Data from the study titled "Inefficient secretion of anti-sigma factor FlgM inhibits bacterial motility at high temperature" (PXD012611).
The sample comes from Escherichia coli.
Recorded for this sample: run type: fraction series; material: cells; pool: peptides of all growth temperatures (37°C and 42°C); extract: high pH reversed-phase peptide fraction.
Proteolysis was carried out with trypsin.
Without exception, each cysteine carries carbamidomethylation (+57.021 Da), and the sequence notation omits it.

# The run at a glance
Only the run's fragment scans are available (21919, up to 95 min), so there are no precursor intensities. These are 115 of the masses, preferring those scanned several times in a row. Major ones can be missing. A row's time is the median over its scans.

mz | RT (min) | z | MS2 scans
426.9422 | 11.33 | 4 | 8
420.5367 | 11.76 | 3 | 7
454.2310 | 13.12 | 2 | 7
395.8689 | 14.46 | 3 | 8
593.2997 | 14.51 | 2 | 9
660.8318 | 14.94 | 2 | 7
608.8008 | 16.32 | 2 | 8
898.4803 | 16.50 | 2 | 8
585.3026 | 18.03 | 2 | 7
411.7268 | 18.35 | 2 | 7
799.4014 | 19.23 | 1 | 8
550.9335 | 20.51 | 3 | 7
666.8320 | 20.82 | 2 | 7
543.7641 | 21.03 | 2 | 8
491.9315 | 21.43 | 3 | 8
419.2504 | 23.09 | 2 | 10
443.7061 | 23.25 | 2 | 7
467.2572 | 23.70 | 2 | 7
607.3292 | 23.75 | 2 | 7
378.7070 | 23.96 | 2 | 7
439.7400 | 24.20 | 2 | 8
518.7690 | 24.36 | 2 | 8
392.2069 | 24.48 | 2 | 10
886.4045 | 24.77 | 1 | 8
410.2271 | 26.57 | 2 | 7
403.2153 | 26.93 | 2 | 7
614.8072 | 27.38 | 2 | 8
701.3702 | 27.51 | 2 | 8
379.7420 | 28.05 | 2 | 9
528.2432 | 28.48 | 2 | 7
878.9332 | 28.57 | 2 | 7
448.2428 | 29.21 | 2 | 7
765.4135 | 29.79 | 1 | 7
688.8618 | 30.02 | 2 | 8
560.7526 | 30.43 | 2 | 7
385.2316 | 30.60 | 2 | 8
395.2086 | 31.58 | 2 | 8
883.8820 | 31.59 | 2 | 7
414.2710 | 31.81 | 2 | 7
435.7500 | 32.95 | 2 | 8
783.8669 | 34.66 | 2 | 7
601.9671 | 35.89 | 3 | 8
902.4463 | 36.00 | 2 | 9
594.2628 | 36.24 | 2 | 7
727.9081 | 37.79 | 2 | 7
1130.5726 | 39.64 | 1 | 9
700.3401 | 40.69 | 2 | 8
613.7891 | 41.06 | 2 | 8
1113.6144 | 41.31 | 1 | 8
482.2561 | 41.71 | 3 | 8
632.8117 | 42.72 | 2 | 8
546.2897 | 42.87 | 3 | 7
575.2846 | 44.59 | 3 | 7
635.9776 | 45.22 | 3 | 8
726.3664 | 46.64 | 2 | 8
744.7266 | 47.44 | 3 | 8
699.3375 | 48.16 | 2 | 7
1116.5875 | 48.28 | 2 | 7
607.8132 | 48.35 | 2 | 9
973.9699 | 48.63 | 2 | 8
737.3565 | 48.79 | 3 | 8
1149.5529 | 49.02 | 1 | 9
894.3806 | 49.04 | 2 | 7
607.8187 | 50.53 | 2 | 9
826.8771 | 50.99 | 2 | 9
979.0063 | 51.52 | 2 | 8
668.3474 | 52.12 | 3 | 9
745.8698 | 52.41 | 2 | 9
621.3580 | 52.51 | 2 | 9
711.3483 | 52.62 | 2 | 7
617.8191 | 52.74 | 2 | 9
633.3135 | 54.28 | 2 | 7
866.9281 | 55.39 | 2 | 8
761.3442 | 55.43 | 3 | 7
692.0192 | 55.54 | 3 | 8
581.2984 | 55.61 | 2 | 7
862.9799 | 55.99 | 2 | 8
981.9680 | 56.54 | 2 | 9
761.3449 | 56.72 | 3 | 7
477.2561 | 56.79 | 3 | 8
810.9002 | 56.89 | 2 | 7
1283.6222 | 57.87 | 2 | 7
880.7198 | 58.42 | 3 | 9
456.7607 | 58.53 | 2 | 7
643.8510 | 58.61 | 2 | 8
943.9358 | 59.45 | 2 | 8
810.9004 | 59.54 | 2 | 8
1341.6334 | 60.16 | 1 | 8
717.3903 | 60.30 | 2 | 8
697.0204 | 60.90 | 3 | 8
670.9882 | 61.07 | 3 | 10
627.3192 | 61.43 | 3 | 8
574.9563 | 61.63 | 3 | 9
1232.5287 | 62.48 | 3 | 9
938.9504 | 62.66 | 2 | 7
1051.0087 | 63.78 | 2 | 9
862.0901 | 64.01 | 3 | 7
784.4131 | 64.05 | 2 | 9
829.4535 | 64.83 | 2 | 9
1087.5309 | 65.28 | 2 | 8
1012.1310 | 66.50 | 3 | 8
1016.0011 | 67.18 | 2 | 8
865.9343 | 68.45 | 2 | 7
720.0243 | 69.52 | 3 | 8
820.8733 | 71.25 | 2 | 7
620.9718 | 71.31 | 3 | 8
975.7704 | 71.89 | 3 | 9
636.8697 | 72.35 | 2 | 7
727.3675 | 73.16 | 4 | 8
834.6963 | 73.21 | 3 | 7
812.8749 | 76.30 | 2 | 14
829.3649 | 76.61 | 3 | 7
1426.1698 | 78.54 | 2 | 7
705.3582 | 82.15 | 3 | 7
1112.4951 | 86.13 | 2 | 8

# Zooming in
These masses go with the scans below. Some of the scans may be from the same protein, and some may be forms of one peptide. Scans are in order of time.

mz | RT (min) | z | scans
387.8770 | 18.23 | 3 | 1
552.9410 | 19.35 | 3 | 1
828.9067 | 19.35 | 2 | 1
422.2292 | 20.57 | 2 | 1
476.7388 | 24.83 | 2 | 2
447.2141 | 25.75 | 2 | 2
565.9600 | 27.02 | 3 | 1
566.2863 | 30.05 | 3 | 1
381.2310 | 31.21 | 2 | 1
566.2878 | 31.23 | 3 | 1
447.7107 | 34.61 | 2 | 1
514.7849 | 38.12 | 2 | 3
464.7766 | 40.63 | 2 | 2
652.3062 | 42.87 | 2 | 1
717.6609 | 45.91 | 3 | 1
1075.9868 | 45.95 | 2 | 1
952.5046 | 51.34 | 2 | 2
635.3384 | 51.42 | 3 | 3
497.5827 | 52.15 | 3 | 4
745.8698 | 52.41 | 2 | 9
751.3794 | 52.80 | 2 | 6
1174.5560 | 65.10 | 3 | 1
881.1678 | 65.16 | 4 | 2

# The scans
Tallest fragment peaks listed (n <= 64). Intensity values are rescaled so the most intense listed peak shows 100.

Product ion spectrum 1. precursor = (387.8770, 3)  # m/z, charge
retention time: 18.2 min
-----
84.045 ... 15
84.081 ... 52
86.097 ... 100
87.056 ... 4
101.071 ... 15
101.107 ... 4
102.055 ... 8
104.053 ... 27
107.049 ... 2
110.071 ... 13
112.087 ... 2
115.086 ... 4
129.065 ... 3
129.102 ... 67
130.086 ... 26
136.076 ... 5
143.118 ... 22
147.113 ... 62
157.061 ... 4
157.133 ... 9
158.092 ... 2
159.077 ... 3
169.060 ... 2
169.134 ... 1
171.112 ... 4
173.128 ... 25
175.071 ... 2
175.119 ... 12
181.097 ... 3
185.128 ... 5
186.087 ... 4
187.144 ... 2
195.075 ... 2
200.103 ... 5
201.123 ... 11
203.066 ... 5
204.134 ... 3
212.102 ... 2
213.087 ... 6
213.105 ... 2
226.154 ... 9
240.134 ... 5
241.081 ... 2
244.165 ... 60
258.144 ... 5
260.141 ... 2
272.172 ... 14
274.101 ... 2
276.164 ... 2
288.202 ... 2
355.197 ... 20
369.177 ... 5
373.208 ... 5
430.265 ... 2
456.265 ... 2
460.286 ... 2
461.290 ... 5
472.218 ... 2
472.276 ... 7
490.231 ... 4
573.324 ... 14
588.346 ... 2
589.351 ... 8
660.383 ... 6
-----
Candidate: MKETVTVEPK - 99%
Protein: Uridine kinase (udk, P0A8F6)
Ions assigned: y1 +K at 147.113; y2 +P at 244.165; y3 +E at 373.208; y4 +V at 472.276; y5 +T at 573.324; b2 +MK at 260.141; b4 +ET at 490.231; y1-18 at 129.102; y1-17 at 130.086; y2-18 at 226.154; y3-18 at 355.197; b4-18 at 472.218; Imm-E-18 at 84.045; Imm-K-17 at 84.081; Imm-K at 101.107; Imm-E at 102.055; Imm-M at 104.053

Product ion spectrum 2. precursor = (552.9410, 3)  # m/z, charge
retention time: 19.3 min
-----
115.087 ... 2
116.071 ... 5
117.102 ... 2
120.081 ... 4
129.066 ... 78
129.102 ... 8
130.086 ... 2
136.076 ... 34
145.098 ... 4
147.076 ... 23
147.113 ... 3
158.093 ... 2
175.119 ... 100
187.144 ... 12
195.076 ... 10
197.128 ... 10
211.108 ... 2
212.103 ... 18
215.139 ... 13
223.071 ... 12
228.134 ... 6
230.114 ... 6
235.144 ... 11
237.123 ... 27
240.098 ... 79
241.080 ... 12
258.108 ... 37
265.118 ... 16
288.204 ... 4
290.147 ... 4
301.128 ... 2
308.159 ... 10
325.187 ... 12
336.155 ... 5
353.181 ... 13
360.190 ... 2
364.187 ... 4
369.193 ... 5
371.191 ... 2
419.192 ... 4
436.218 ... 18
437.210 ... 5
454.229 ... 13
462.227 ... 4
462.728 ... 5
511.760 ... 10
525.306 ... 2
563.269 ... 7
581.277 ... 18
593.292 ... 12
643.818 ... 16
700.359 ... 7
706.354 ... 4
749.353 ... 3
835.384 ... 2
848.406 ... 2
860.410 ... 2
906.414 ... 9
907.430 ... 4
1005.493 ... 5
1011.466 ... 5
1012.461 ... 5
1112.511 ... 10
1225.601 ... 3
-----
Candidate: EQITYVADRPGHDR - 99%
Protein: dTDP-glucose 4,6-dehydratase 1 (rfbB, P37759)
Ions assigned: y1 +R at 175.119; y2 +D at 290.147; y5 +PGH at 581.277; y6(2+) +R at 369.193; y8(2+) +AD at 462.227; y9(2+) +V at 511.760; y10(2+) +Y at 593.292; y11(2+) +T at 643.818; y12(2+) +I at 700.359; b2 +EQ at 258.108; b3 +I at 371.191; y1-17 at 158.093; y5-18 at 563.269; y6-18(2+) at 360.190; y7-17 at 835.384; y8-17 at 906.414; y9-17 at 1005.493; b2-18 at 240.098; b2-17 at 241.080; b3-18 at 353.181; b4-18 at 454.229; a2 at 230.114; internal IT-28 at 187.144; internal IT-18 at 197.128; internal IT at 215.139; internal TY-28 at 237.123; internal TY at 265.118; internal TYV at 364.187; Imm-Y at 136.076; y8(2+) iso1 at 462.728

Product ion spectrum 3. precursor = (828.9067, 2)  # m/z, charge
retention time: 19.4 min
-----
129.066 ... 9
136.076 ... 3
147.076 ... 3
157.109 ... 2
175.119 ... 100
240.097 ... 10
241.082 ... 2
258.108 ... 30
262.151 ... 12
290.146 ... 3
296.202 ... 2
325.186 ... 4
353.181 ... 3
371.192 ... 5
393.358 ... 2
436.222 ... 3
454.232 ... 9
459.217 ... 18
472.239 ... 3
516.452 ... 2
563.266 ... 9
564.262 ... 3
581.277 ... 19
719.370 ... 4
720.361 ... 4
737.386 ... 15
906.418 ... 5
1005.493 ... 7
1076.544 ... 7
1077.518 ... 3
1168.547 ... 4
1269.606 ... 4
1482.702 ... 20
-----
Same neutral mass as scan 2, at another charge and at about the same time. The peaks in common include scan 2's b2, b3, y1, y2 and y5.
Candidate: EQITYVADRPGHDR - 99%
Protein: dTDP-glucose 4,6-dehydratase 1 (rfbB, P37759)
Ions assigned: y1 +R at 175.119; y2 +D at 290.146; y5 +PGH at 581.277; y6 +R at 737.386; b2 +EQ at 258.108; b3 +I at 371.192; b4 +T at 472.239; b9 at 1076.544; b13 at 1482.702; y1-18 at 157.109; y5-18 at 563.266; y6-18 at 719.370; y8-17 at 906.418; y9-17 at 1005.493; y10-17 at 1168.547; y11-17 at 1269.606; b2-18 at 240.097; b2-17 at 241.082; b3-18 at 353.181; b4-18 at 454.232; Imm-Y at 136.076

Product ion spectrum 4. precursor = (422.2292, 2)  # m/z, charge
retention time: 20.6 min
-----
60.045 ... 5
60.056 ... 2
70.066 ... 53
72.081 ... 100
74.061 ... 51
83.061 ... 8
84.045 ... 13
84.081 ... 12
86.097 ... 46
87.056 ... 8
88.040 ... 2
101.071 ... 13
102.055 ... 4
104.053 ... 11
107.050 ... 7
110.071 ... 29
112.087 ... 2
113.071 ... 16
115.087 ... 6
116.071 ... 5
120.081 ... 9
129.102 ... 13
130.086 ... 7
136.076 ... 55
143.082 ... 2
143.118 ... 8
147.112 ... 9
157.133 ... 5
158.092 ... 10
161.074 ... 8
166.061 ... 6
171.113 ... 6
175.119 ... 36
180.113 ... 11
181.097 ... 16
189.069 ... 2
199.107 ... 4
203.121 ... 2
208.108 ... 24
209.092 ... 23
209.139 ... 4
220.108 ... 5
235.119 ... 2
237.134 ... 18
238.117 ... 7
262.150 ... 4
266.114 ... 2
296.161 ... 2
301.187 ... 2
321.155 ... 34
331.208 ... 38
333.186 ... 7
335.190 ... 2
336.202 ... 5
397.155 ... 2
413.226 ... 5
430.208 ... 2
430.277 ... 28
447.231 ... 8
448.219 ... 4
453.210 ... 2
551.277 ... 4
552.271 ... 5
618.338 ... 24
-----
Candidate: QPGMVGVR - 98%
Protein: Iron-sulfur cluster assembly protein SufA (sufA, P77667)
Ions assigned: y1 +R at 175.119; y3 +GV at 331.208; y4 +V at 430.277; y6 +GM at 618.338; y1-17 at 158.092; b2-18 at 208.108; b2-17 at 209.092; b3-17 at 266.114; b4-17 at 397.155; b6-18 at 552.271; a1 at 101.071; parent-18(2+) at 413.226; internal GM-28 at 161.074; internal GM at 189.069; Imm-P at 70.066; Imm-V at 72.081; Imm-Q-17 at 84.045; Imm-M at 104.053; Imm-R-17 at 112.087

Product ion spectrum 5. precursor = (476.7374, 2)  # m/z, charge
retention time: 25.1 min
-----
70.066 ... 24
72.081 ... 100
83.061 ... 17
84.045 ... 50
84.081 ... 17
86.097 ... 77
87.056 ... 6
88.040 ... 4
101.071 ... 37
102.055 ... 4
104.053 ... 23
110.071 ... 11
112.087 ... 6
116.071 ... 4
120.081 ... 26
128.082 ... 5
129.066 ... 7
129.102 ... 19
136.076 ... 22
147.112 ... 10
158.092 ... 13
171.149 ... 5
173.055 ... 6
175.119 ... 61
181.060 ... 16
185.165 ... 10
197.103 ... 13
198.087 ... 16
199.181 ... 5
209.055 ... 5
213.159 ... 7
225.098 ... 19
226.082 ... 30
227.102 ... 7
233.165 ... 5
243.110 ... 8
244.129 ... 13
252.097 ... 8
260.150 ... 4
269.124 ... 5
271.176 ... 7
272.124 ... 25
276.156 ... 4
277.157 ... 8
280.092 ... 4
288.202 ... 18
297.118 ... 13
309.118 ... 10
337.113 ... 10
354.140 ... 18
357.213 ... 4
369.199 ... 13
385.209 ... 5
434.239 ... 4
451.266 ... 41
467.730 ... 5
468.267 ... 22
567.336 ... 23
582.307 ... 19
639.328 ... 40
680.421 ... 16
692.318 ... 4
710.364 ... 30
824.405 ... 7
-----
Candidate: QNAGMYLR - 99%
Protein: tRNA (guanosine(18)-2'-O)-methyltransferase (trmH, P0AGJ3)
Ions assigned: y1 +R at 175.119; y2 +L at 288.202; y3 +Y at 451.266; y4 +M at 582.307; y5 +G at 639.328; y6 +A at 710.364; y7 +N at 824.405; b2 +QN at 243.110; y1-17 at 158.092; y2-17 at 271.176; y3-17 at 434.239; b2-18 at 225.098; b2-17 at 226.082; b3-17 at 297.118; b4-17 at 354.140; a1 at 101.071; parent-18(2+) at 467.730; internal AG at 129.066; internal YL at 277.157; Imm-Q-17 at 84.045; Imm-L/I at 86.097; Imm-N at 87.056; Imm-M at 104.053; Imm-R-17 at 112.087; Imm-Y at 136.076

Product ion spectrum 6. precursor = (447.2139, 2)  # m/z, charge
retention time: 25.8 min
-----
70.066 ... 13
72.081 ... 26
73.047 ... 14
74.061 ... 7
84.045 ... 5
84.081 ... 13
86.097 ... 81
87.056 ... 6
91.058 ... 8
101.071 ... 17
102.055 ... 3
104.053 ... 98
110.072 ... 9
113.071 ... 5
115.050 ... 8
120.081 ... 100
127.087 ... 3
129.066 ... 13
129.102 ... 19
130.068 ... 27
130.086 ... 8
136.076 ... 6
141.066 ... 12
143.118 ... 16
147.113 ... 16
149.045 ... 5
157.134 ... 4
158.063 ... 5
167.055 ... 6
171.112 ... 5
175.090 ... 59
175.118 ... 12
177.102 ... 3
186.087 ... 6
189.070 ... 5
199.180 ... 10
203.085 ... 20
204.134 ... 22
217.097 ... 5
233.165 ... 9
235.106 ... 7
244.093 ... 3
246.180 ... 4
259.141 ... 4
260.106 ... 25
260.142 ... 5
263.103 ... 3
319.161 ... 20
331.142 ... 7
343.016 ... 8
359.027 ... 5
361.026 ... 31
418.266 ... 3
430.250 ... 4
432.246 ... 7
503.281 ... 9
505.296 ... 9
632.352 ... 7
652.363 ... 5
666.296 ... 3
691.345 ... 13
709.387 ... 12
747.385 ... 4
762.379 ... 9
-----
Candidate: MAGMAIDGK - 99%
Protein: NADH-quinone oxidoreductase subunit I (nuoI, P0AFD8)
Ions assigned: y1 +K at 147.113; y2 +G at 204.134; y3 +D at 319.161; y4 +I at 432.246; y5 +A at 503.281; y7 +GM at 691.345; y8 +A at 762.379; b2 +MA at 203.085; b3 +G at 260.106; y1-18 at 129.102; y1-17 at 130.086; a2 at 175.090; internal AG-28 at 101.071; internal AG at 129.066; internal GM at 189.070; internal AGMA at 331.142; Imm-K-17 at 84.081; Imm-L/I at 86.097; Imm-M at 104.053
Likely also present: GGAGFSTGLK/2 at m/z 447.74, with b2 at 115.050; b3 at 186.087; y4 at 418.266; y5 at 505.296; y6 at 652.363; y7 at 709.387

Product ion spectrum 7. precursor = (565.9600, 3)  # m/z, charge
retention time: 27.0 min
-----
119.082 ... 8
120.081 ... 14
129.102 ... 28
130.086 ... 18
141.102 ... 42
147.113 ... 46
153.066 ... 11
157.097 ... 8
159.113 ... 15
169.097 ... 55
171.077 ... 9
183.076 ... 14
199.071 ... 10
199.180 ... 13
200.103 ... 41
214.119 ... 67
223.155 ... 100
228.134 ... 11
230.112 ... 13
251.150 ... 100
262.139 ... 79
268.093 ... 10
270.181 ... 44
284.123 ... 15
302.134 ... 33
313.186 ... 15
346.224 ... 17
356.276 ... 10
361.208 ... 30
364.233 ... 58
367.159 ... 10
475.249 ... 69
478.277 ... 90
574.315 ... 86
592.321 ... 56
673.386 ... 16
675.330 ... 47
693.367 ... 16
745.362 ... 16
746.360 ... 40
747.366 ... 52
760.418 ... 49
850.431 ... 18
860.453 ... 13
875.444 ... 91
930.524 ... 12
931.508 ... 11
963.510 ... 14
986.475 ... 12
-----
Candidate: HIINNTQDSVVNVDK - 99%
Protein: dTDP-glucose 4,6-dehydratase 1 (rfbB, P37759)
Ions assigned: y1 +K at 147.113; y2 +D at 262.139; y3 +V at 361.208; y4 +N at 475.249; y5 +V at 574.315; y6 +V at 673.386; y7 +S at 760.418; y8 +D at 875.444; b2 +HI at 251.150; b3 +I at 364.233; b4 +N at 478.277; b5 +N at 592.321; b6 +T at 693.367; y1-18 at 129.102; y1-17 at 130.086; y9-17 at 986.475; b3-18 at 346.224; a2 at 223.155; internal VN at 214.119; internal IN at 228.134; internal TQ at 230.112; internal DSV-18 at 284.123; internal DSV at 302.134; internal VVN at 313.186

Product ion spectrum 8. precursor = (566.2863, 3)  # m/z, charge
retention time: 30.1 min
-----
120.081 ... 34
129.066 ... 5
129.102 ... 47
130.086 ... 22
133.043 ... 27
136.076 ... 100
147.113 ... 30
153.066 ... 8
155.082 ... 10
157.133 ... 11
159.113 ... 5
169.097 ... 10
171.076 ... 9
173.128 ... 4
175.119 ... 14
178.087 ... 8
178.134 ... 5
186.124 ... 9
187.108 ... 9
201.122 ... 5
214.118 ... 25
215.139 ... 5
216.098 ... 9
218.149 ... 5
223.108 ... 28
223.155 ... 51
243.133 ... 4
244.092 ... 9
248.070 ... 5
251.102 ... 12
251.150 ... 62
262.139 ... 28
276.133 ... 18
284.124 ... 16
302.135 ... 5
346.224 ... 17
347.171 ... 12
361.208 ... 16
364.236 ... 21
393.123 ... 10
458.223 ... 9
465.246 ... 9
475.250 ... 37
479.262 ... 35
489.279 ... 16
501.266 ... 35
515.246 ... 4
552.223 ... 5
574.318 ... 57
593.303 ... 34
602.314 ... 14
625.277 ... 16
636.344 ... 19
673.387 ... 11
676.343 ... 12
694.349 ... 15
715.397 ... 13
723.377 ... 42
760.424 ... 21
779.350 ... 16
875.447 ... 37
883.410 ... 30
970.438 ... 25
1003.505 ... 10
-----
Relative to scan 7, the neutral mass is about 0.98 Da heavier. Recurring here: that scan's y1, y2, y3, y4, y5, y6, y7 and y8. Shifted by that mass: that scan's b4 to 479.262, b5 to 593.303, b6 to 694.349.
Candidate: HIIN(+0.98)NTQDSVVNVDK - 90% / HIINN(+0.98)TQDSVVNVDK - 5%
The peaks do not settle the modification site.
Protein: dTDP-glucose 4,6-dehydratase 1 (rfbB, P37759)
Ions assigned (top candidate): y1 +K at 147.113; y2 +D at 262.139; y3 +V at 361.208; y4 +N at 475.250; y5 +V at 574.318; y6 +V at 673.387; y7 +S at 760.424; y8 +D at 875.447; y9 +Q at 1003.505; b2 +HI at 251.150; b3 +I at 364.236; b4 +N(+0.98) at 479.262; b5 +N at 593.303; b6 +T at 694.349; y1-18 at 129.102; y1-17 at 130.086; y4-17 at 458.223; b3-18 at 346.224; b6-18 at 676.343; a2 at 223.155; internal SV-28 at 159.113; internal SV-18 at 169.097; internal VN-28 at 186.124; internal SV at 187.108; internal VN at 214.118; internal NT at 216.098; internal QD at 244.092; internal DSV-18 at 284.124; internal DSV at 302.135

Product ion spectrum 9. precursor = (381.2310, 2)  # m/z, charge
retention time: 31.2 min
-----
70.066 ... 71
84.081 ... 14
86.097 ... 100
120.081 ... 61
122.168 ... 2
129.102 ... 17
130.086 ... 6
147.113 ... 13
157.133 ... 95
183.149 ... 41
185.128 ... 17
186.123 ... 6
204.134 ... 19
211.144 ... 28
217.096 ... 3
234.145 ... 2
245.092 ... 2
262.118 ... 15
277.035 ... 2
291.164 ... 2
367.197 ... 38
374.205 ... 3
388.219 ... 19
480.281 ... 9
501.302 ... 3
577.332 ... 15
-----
Candidate: ALPIYGK - 99%
Protein: dTDP-glucose 4,6-dehydratase 1 (rfbB, P37759)
Ions assigned: y1 +K at 147.113; y2 +G at 204.134; y3 +Y at 367.197; y4 +I at 480.281; y5 +P at 577.332; b2 +AL at 185.128; y1-18 at 129.102; y1-17 at 130.086; y2-18 at 186.123; a2 at 157.133; internal LP-28 at 183.149; internal LP at 211.144; internal PIY at 374.205; Imm-P at 70.066; Imm-K-17 at 84.081; Imm-L/I at 86.097

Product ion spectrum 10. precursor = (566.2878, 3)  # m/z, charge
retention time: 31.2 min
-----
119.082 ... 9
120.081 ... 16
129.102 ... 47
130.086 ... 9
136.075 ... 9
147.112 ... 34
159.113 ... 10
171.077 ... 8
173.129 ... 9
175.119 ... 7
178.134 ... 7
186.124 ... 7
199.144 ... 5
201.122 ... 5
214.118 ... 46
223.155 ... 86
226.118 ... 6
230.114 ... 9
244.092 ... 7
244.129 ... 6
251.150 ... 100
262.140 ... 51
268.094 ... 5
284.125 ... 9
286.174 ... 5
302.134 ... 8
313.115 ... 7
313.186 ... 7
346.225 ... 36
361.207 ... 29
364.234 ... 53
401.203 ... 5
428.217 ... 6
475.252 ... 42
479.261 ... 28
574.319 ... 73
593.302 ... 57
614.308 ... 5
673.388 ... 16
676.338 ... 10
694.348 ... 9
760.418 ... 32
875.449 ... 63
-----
The same precursor as scan 8. Shared peaks include scan 8's y1, y2, y3, y4, y5, y6, y7 and y8.
Candidate: HIIN(+0.98)NTQDSVVNVDK - 90% / HIINN(+0.98)TQDSVVNVDK - 10%
The peaks do not settle the modification site.
Protein: dTDP-glucose 4,6-dehydratase 1 (rfbB, P37759)
Ions assigned (top candidate): y1 +K at 147.112; y2 +D at 262.140; y3 +V at 361.207; y4 +N at 475.252; y5 +V at 574.319; y6 +V at 673.388; y7 +S at 760.418; y8 +D at 875.449; b2 +HI at 251.150; b3 +I at 364.234; b4 +N(+0.98) at 479.261; b5 +N at 593.302; b6 +T at 694.348; y1-18 at 129.102; y1-17 at 130.086; y2-18 at 244.129; b3-18 at 346.225; b6-18 at 676.338; a2 at 223.155; internal VN-28 at 186.124; internal VV at 199.144; internal VN at 214.118; internal TQ at 230.114; internal QD at 244.092; internal DSV-18 at 284.125; internal SVV at 286.174; internal DSV at 302.134; internal VVN at 313.186; internal DSVV at 401.203; internal VNVD at 428.217

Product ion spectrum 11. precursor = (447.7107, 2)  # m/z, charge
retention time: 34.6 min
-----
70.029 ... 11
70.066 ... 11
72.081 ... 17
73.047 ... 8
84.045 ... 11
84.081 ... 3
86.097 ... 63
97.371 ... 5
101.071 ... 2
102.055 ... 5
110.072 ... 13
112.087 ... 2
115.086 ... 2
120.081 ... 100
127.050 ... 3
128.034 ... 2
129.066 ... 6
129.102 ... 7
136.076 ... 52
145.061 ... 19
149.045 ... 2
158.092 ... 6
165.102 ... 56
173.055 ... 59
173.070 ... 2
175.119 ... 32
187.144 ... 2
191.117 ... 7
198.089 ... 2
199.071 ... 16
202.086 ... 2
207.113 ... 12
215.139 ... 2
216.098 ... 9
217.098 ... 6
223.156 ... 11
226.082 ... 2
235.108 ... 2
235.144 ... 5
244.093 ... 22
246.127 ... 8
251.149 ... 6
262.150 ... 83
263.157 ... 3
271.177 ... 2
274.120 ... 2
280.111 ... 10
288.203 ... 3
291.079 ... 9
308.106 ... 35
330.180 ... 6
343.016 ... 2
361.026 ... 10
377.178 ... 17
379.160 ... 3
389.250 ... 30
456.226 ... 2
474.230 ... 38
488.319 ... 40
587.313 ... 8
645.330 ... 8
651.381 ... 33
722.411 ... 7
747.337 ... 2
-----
Candidate: not identified

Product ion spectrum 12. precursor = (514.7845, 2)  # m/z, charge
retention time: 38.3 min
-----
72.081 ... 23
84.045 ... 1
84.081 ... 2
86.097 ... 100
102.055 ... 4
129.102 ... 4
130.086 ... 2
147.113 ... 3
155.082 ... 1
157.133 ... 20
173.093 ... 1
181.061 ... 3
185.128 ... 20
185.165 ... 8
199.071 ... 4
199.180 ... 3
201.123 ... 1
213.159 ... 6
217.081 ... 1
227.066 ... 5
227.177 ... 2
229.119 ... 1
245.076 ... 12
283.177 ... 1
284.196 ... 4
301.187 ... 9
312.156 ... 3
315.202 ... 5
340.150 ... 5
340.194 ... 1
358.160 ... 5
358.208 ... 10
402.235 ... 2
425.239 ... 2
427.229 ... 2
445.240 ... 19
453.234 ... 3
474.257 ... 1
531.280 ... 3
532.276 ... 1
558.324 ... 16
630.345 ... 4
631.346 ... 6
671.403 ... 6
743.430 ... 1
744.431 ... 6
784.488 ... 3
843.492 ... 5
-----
Candidate: EDLLISGPGK - 99%
Protein: NADH-quinone oxidoreductase subunit I (nuoI, P0AFD8)
Ions assigned: y1 +K at 147.113; y3 +PG at 301.187; y4 +G at 358.208; y5 +S at 445.240; y6 +I at 558.324; y7 +L at 671.403; y8 +L at 784.488; b2 +ED at 245.076; b3 +L at 358.160; y1-18 at 129.102; y1-17 at 130.086; y3-18 at 283.177; y5-18 at 427.229; b2-18 at 227.066; b3-18 at 340.150; b4-18 at 453.234; a1 at 102.055; a2 at 217.081; internal GP at 155.082; internal LL-28 at 199.180; internal IS at 201.123; internal LL at 227.177; internal DL at 229.119; Imm-E-18 at 84.045; Imm-K-17 at 84.081; Imm-L/I at 86.097
Likely also present: ALVIVESPAK/2 at m/z 513.81, with b2 at 185.128; b3 at 284.196; y3 at 315.202; y4 at 402.235; y5 at 531.280; y6 at 630.345; y7 at 743.430

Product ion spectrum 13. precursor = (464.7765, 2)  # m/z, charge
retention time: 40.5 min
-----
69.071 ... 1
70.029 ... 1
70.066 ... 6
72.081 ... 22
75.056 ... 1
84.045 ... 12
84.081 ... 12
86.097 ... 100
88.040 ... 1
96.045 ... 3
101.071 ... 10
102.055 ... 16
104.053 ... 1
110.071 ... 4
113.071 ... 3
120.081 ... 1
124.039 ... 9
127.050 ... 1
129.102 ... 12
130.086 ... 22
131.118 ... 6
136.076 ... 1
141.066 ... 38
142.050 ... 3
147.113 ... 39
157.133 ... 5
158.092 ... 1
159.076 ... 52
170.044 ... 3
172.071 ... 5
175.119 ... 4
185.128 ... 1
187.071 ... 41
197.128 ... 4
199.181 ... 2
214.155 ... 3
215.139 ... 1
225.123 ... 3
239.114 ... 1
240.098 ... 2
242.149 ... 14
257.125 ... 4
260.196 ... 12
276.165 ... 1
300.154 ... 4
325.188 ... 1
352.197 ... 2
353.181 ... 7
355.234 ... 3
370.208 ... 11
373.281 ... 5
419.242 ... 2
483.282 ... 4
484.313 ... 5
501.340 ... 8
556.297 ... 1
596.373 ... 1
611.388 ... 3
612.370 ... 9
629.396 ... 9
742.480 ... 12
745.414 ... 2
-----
Candidate: GELQQLIK - 99%
Protein: Glutaredoxin 4 (grxD, P0AC71)
Ions assigned: y1 +K at 147.113; y2 +I at 260.196; y3 +L at 373.281; y4 +Q at 501.340; y5 +Q at 629.396; y6 +L at 742.480; b2 +GE at 187.071; b3 +L at 300.154; y1-18 at 129.102; y1-17 at 130.086; y4-17 at 484.313; y5-17 at 612.370; a2 at 159.076; internal LQ-28 at 214.155; internal LQ at 242.149; internal QQ at 257.125; internal QLI at 355.234; internal LQQ at 370.208; Imm-E-18 at 84.045; Imm-K-17 at 84.081; Imm-L/I at 86.097; Imm-Q at 101.071; Imm-E at 102.055

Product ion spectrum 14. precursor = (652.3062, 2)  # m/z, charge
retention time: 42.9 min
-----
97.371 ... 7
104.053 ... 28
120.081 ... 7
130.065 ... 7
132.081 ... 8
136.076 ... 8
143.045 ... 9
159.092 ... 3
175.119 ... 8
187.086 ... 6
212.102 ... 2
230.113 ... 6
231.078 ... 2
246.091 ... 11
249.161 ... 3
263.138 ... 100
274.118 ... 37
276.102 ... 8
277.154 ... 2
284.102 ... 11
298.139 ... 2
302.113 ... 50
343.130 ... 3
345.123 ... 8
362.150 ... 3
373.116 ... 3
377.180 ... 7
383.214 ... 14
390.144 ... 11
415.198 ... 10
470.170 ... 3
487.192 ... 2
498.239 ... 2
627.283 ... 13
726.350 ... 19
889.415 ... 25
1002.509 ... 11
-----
Candidate: DWLYVEDHAR - 99%
Protein: dTDP-glucose 4,6-dehydratase 1 (rfbB, P37759) (or a close relative)
Ions assigned: y1 +R at 175.119; y3 +HA at 383.214; y4 +D at 498.239; y5 +E at 627.283; y6 +V at 726.350; y7 +Y at 889.415; y8 +L at 1002.509; b2 +DW at 302.113; b3 +L at 415.198; b2-18 at 284.102; a2 at 274.118; internal LY-28 at 249.161; internal YV at 263.138; internal LY at 277.154; Imm-Y at 136.076; Imm-W at 159.092

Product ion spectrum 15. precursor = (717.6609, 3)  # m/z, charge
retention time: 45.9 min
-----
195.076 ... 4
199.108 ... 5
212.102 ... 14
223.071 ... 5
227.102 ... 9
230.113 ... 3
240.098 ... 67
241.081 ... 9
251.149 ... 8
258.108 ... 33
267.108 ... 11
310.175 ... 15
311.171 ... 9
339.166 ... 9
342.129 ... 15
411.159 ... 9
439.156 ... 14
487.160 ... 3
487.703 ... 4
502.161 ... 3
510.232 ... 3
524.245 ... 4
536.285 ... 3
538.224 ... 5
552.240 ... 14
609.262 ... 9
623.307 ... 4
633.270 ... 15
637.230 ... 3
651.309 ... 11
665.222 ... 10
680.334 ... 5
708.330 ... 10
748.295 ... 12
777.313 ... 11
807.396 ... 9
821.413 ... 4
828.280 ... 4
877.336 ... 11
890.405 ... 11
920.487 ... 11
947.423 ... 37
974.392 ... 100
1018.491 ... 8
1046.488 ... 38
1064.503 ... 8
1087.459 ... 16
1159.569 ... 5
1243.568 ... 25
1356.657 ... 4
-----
Candidate: EQVGDEHIGVIPEDCYYK - 99%
Protein: Uridine kinase (udk, P0A8F6)
Ions assigned: y2 +YK at 310.175; y4 +CY at 633.270; y5 +D at 748.295; y6 +E at 877.336; y7 +P at 974.392; y7(2+) at 487.703; y8 +I at 1087.459; y10 +GV at 1243.568; y11 +I at 1356.657; y16(2+) at 947.423; b2 +EQ at 258.108; b10 at 1064.503; b2-18 at 240.098; b2-17 at 241.081; b3-18 at 339.166; b7-18 at 777.313; b8-18 at 890.405; b10-18 at 1046.488; b10-17(2+) at 524.245; b11-18 at 1159.569; a2 at 230.113; internal PE-28 at 199.108; internal PE at 227.102; internal HI at 251.149; internal EH at 267.108; internal PED at 342.129; internal GDEH at 439.156; internal CYY at 487.160; internal PEDC at 502.161; internal PEDCY at 665.222

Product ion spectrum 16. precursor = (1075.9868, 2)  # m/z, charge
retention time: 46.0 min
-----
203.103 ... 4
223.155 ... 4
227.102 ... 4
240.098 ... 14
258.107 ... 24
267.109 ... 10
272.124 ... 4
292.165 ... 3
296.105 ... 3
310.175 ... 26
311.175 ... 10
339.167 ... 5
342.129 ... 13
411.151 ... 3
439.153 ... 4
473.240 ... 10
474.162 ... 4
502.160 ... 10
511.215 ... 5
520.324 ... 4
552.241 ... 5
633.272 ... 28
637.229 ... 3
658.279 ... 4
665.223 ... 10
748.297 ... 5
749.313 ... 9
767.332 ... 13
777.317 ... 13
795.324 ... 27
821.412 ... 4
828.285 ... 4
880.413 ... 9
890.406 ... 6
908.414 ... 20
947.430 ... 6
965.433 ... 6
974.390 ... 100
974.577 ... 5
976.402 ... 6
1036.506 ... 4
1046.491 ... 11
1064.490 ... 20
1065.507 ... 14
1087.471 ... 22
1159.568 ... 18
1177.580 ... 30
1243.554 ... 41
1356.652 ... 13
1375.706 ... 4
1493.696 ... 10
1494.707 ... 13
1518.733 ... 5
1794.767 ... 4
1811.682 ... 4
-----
Same neutral mass as scan 15, at another charge and at about the same time. The peaks in common include scan 15's y2, y4, y5, y7, y8, y10, y11 and y16(2+).
Candidate: EQVGDEHIGVIPEDCYYK - 99%
Protein: Uridine kinase (udk, P0A8F6)
Ions assigned: y2 +YK at 310.175; y3 +Y at 473.240; y4 +C at 633.272; y5 +D at 748.297; y7 +PE at 974.390; y8 +I at 1087.471; y10 +GV at 1243.554; y11 +I at 1356.652; y12 +H at 1493.696; y15 +GDE at 1794.767; y16(2+) +V at 947.430; b2 +EQ at 258.107; b6 at 658.279; b7 +H at 795.324; b8 +I at 908.414; b9 +G at 965.433; b10 +V at 1064.490; b11 +I at 1177.580; b14 +PED at 1518.733; y2-18 at 292.165; b2-18 at 240.098; b3-18 at 339.167; b5-18 at 511.215; b7-18 at 777.317; b8-18 at 890.406; b10-18 at 1046.491; b11-18 at 1159.568; a7 at 767.332; a8 at 880.413; a10 at 1036.506; internal PE at 227.102; internal EH at 267.109; internal VGD at 272.124; internal PED at 342.129; internal GDEH at 439.153; internal PEDC at 502.160; internal PEDCY at 665.223; internal PEDCYY at 828.285; y12 iso1 at 1494.707

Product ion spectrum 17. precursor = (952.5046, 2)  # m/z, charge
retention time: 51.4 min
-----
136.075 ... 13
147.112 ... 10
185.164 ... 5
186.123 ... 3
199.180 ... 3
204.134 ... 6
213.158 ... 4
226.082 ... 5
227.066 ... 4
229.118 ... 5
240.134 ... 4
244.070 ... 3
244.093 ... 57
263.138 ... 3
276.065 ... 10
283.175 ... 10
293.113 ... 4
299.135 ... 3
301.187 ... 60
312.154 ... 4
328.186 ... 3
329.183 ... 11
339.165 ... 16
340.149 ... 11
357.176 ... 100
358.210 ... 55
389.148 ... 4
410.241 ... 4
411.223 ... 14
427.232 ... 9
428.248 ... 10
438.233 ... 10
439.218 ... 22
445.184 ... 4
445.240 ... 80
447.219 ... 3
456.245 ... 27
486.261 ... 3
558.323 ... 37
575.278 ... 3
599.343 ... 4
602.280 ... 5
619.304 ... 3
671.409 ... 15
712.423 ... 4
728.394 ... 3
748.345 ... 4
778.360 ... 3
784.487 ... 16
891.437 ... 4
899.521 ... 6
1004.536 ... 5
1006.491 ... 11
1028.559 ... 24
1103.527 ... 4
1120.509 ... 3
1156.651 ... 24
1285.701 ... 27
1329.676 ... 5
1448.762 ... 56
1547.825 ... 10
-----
Compared with scan 12, this peptide measures about 875.44 Da heavier. Shared peaks include scan 12's y1, y3, y4, y5, y6, y7 and y8. Moved by the same mass: scan 12's b2 to 1120.509 (b9 here).
Candidate: QDLVYEKEDLLISGPGK - 99%
Protein: NADH-quinone oxidoreductase subunit I (nuoI, P0AFD8)
Ions assigned: y1 +K at 147.112; y2 +G at 204.134; y3 +P at 301.187; y4 +G at 358.210; y5 +S at 445.240; y6 +I at 558.323; y7 +L at 671.409; y8 +L at 784.487; y9 +D at 899.521; y10 +E at 1028.559; y11 +K at 1156.651; y12 +E at 1285.701; y13 +Y at 1448.762; y14 +V at 1547.825; b2 +QD at 244.093; b3 +L at 357.176; b4 +V at 456.245; b5 +Y at 619.304; b6 +E at 748.345; b9 +KED at 1120.509; y2-18 at 186.123; y3-18 at 283.175; y5-18 at 427.232; b2-18 at 226.082; b2-17 at 227.066; b3-18 at 339.165; b3-17 at 340.149; b4-18 at 438.233; b4-17 at 439.218; b5-17 at 602.280; a3 at 329.183; a4 at 428.248; internal LV-28 at 185.164; internal LV at 213.158; internal DL at 229.118; internal VY at 263.138; internal YE at 293.113; internal SGPG at 299.135; internal DLV at 328.186; Imm-Y at 136.075

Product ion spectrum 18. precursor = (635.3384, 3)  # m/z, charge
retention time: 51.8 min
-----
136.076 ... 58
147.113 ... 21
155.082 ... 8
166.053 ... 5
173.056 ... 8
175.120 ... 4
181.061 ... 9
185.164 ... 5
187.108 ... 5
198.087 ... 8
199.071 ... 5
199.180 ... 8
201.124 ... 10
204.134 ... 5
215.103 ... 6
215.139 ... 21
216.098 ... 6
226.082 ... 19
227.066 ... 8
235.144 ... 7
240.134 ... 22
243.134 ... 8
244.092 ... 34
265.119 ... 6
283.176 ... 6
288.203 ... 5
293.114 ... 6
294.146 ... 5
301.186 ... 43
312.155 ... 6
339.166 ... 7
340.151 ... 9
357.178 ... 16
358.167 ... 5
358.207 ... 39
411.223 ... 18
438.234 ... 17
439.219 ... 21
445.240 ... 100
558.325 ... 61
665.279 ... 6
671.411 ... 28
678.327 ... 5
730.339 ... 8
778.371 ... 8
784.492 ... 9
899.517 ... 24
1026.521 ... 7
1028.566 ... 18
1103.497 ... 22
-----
The same neutral mass as scan 17, in a different charge state and at about the same time. The peaks in common include scan 17's y3, y4, y5, y6, y7, y8, y9 and y10.
Candidate: QDLVYEKEDLLISGPGK - 99%
Protein: NADH-quinone oxidoreductase subunit I (nuoI, P0AFD8)
Ions assigned: y1 +K at 147.113; y2 +G at 204.134; y3 +P at 301.186; y4 +G at 358.207; y5 +S at 445.240; y6 +I at 558.325; y7 +L at 671.411; y8 +L at 784.492; y9 +D at 899.517; y10 +E at 1028.566; b2 +QD at 244.092; b3 +L at 357.178; y2-17 at 187.108; y3-18 at 283.176; b2-18 at 226.082; b2-17 at 227.066; b3-18 at 339.166; b3-17 at 340.151; b4-18 at 438.234; b4-17 at 439.219; b6-18 at 730.339; b9-17 at 1103.497; a2 at 216.098; internal GP at 155.082; internal IS at 201.124; internal YE-28 at 265.119; internal YE at 293.114; Imm-Y at 136.076

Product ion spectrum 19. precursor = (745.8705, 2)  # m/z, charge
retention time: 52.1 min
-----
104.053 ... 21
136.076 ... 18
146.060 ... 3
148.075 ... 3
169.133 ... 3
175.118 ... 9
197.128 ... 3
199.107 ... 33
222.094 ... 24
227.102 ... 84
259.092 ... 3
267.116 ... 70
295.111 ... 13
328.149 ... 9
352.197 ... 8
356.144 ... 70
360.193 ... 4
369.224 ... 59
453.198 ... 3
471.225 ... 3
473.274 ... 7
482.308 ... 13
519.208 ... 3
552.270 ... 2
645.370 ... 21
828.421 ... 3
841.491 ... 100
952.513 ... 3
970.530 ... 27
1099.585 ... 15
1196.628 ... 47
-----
Candidate: MYPEEPVYLPPR - 99%
Protein: NADH-quinone oxidoreductase subunit I (nuoI, P0AFD8)
Ions assigned: y1 +R at 175.118; y3 +PP at 369.224; y4 +L at 482.308; y5 +Y at 645.370; y7 +PV at 841.491; y8 +E at 970.530; y9 +E at 1099.585; y10 +P at 1196.628; b2 +MY at 295.111; y3-17 at 352.197; a2 at 267.116; internal PV-28 at 169.133; internal PV at 197.128; internal PE-28 at 199.107; internal PE at 227.102; internal EE at 259.092; internal PEE at 356.144; internal PVY at 360.193; internal PEEP at 453.198; internal PVYL at 473.274; internal YPEE at 519.208; Imm-M at 104.053; Imm-Y at 136.076

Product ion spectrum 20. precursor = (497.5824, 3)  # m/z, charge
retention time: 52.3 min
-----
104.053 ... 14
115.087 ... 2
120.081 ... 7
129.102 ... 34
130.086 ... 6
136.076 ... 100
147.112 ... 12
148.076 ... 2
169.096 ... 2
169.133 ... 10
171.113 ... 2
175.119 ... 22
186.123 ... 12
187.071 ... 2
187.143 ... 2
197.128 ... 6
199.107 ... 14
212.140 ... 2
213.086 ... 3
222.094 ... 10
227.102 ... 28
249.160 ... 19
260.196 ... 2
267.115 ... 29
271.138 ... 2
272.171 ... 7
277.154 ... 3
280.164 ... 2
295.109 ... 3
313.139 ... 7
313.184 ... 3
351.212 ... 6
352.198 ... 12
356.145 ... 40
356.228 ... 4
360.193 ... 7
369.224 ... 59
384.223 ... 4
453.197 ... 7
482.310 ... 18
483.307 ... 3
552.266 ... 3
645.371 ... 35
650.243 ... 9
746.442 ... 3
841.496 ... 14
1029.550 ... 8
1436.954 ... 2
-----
Same neutral mass as scan 19, at another charge and at about the same time. Shared peaks include scan 19's b2, y1, y3, y4, y5 and y7.
Candidate: MYPEEPVYLPPR - 99%
Protein: NADH-quinone oxidoreductase subunit I (nuoI, P0AFD8)
Ions assigned: y1 +R at 175.119; y2 +P at 272.171; y3 +P at 369.224; y4 +L at 482.310; y5 +Y at 645.371; y7 +PV at 841.496; b2 +MY at 295.109; b5 +PEE at 650.243; y3-18 at 351.212; y3-17 at 352.198; a2 at 267.115; internal PV-28 at 169.133; internal PV at 197.128; internal PE-28 at 199.107; internal PE at 227.102; internal YL-28 at 249.160; internal YL at 277.154; internal PEE at 356.145; internal PVY at 360.193; internal PEEP at 453.197; internal PEEPV at 552.266; Imm-M at 104.053; Imm-Y at 136.076

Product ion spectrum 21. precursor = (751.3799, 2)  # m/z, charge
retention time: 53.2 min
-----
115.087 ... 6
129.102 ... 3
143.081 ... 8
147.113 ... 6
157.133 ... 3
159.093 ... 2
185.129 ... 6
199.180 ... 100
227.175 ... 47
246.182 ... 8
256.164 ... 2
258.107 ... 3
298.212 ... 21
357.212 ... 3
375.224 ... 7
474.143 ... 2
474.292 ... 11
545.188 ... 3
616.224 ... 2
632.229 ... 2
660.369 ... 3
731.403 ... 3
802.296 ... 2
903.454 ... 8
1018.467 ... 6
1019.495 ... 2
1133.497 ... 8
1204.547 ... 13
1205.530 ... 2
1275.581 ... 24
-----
Candidate: not identified

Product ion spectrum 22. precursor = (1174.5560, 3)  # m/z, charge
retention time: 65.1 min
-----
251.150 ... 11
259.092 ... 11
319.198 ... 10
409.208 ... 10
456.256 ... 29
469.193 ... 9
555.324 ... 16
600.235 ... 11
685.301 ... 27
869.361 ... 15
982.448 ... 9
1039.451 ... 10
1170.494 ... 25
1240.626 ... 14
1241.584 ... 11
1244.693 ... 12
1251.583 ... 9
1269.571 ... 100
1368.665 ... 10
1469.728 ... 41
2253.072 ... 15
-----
Candidate: HISCQNEIGMVPISEEEVTQEDVENVVHTAK - 90%
Protein: Cell division protein FtsA (ftsA, P0ABH2)
Ions assigned: y3 +TAK at 319.198; y4 +H at 456.256; y5 +V at 555.324; y11 at 1240.626; y12 +Q at 1368.665; y13 +T at 1469.728; y20 at 2253.072; b2 +HI at 251.150; b7 at 869.361; b8 +I at 982.448; b9 +G at 1039.451; b10 +M at 1170.494; b11 +V at 1269.571; b11-18 at 1251.583; internal EE at 259.092; internal PISEEE at 685.301

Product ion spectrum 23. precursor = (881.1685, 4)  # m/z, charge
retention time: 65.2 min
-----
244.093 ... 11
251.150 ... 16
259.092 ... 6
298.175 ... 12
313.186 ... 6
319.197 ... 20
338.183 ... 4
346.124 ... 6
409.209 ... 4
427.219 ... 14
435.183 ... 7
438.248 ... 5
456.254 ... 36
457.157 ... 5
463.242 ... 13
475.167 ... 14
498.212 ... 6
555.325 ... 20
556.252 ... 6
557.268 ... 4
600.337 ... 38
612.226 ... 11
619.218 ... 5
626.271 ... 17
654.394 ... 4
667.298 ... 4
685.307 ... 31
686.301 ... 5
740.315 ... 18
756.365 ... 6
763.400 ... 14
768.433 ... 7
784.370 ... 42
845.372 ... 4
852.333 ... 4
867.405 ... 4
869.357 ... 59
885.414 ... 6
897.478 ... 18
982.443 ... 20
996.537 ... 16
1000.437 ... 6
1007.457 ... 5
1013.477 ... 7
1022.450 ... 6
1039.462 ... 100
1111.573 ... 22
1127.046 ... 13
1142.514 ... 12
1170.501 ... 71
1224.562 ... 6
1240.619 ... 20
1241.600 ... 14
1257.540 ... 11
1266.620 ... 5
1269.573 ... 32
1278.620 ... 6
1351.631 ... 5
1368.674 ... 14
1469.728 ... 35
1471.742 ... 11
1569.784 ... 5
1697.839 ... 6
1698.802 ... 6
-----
The same neutral mass as scan 22, at another charge and at about the same time. Recurring here: scan 22's b10, b11, y3, y4, y5, y11, y12 and y13.
Candidate: HISCQNEIGMVPISEEEVTQEDVENVVHTAK - 99%
Protein: Cell division protein FtsA (ftsA, P0ABH2)
Ions assigned: y3 +TAK at 319.197; y4 +H at 456.254; y5 +V at 555.325; y6 +V at 654.394; y7 +N at 768.433; y8 +E at 897.478; y9 +V at 996.537; y10 +D at 1111.573; y11 +E at 1240.619; y12 +Q at 1368.674; y13 +T at 1469.728; y15 +EV at 1697.839; y20(2+) at 1127.046; b2 +HI at 251.150; b3 +S at 338.183; b4 +C at 498.212; b5 +Q at 626.271; b6 +N at 740.315; b7 +E at 869.357; b7(2+) at 435.183; b8 +I at 982.443; b9 +G at 1039.462; b10 +M at 1170.501; b11 +V at 1269.573; y4-18 at 438.248; b7-17 at 852.333; a10 at 1142.514; internal NE at 244.093; internal EE at 259.092; internal PIS at 298.175; internal NVV at 313.186; internal SEE at 346.124; internal PISE at 427.219; internal SEEE at 475.167; internal PISEEE at 685.307

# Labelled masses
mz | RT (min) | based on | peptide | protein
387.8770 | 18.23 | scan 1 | MKETVTVEPK | udk
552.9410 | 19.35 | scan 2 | EQITYVADRPGHDR | rfbB
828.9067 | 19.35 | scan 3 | EQITYVADRPGHDR | rfbB
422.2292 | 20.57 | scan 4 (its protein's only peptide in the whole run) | QPGMVGVR | sufA (rests on one peptide)
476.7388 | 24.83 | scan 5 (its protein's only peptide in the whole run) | QNAGMYLR | trmH (rests on one peptide)
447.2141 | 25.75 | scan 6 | MAGMAIDGK | nuoI
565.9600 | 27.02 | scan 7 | HIINNTQDSVVNVDK | rfbB
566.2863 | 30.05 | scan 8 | HIIN(+0.98)NTQDSVVNVDK (site uncertain) | rfbB
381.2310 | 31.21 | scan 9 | ALPIYGK | rfbB
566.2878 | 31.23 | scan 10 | HIIN(+0.98)NTQDSVVNVDK (site uncertain) | rfbB
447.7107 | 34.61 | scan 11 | not assigned | -
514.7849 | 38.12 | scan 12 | EDLLISGPGK | nuoI
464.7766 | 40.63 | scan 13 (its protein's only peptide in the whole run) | GELQQLIK | grxD (rests on one peptide)
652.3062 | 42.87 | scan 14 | DWLYVEDHAR | rfbB (or a close relative)
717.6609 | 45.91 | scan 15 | EQVGDEHIGVIPEDCYYK | udk
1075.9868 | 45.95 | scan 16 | EQVGDEHIGVIPEDCYYK | udk
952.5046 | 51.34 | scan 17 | QDLVYEKEDLLISGPGK | nuoI
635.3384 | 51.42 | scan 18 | QDLVYEKEDLLISGPGK | nuoI
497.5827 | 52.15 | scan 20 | MYPEEPVYLPPR | nuoI
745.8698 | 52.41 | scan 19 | MYPEEPVYLPPR | nuoI
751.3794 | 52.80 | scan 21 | not assigned | -
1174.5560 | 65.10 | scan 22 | HISCQNEIGMVPISEEEVTQEDVENVVHTAK | ftsA
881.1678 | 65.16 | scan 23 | HISCQNEIGMVPISEEEVTQEDVENVVHTAK | ftsA

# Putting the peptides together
- Scans 1, 15 and 16: 2 peptides of Uridine kinase (udk, P0A8F6). These scans cover residues 34-51 and 103-112 of its 213 residues.
- Scans 2, 3, 7, 8, 9, 10 and 14: 4 peptides of dTDP-glucose 4,6-dehydratase 1 (rfbB, P37759). These scans cover residues 19-33, 220-226, 232-241 and 289-302 of its 361 residues. 1 of the peptides could also come from a close relative.
- Scans 6, 12, 17, 18, 19 and 20: 4 peptides of NADH-quinone oxidoreductase subunit I (nuoI, P0AFD8). These scans cover residues 32-43, 128-144 and 153-161 of its 180 residues.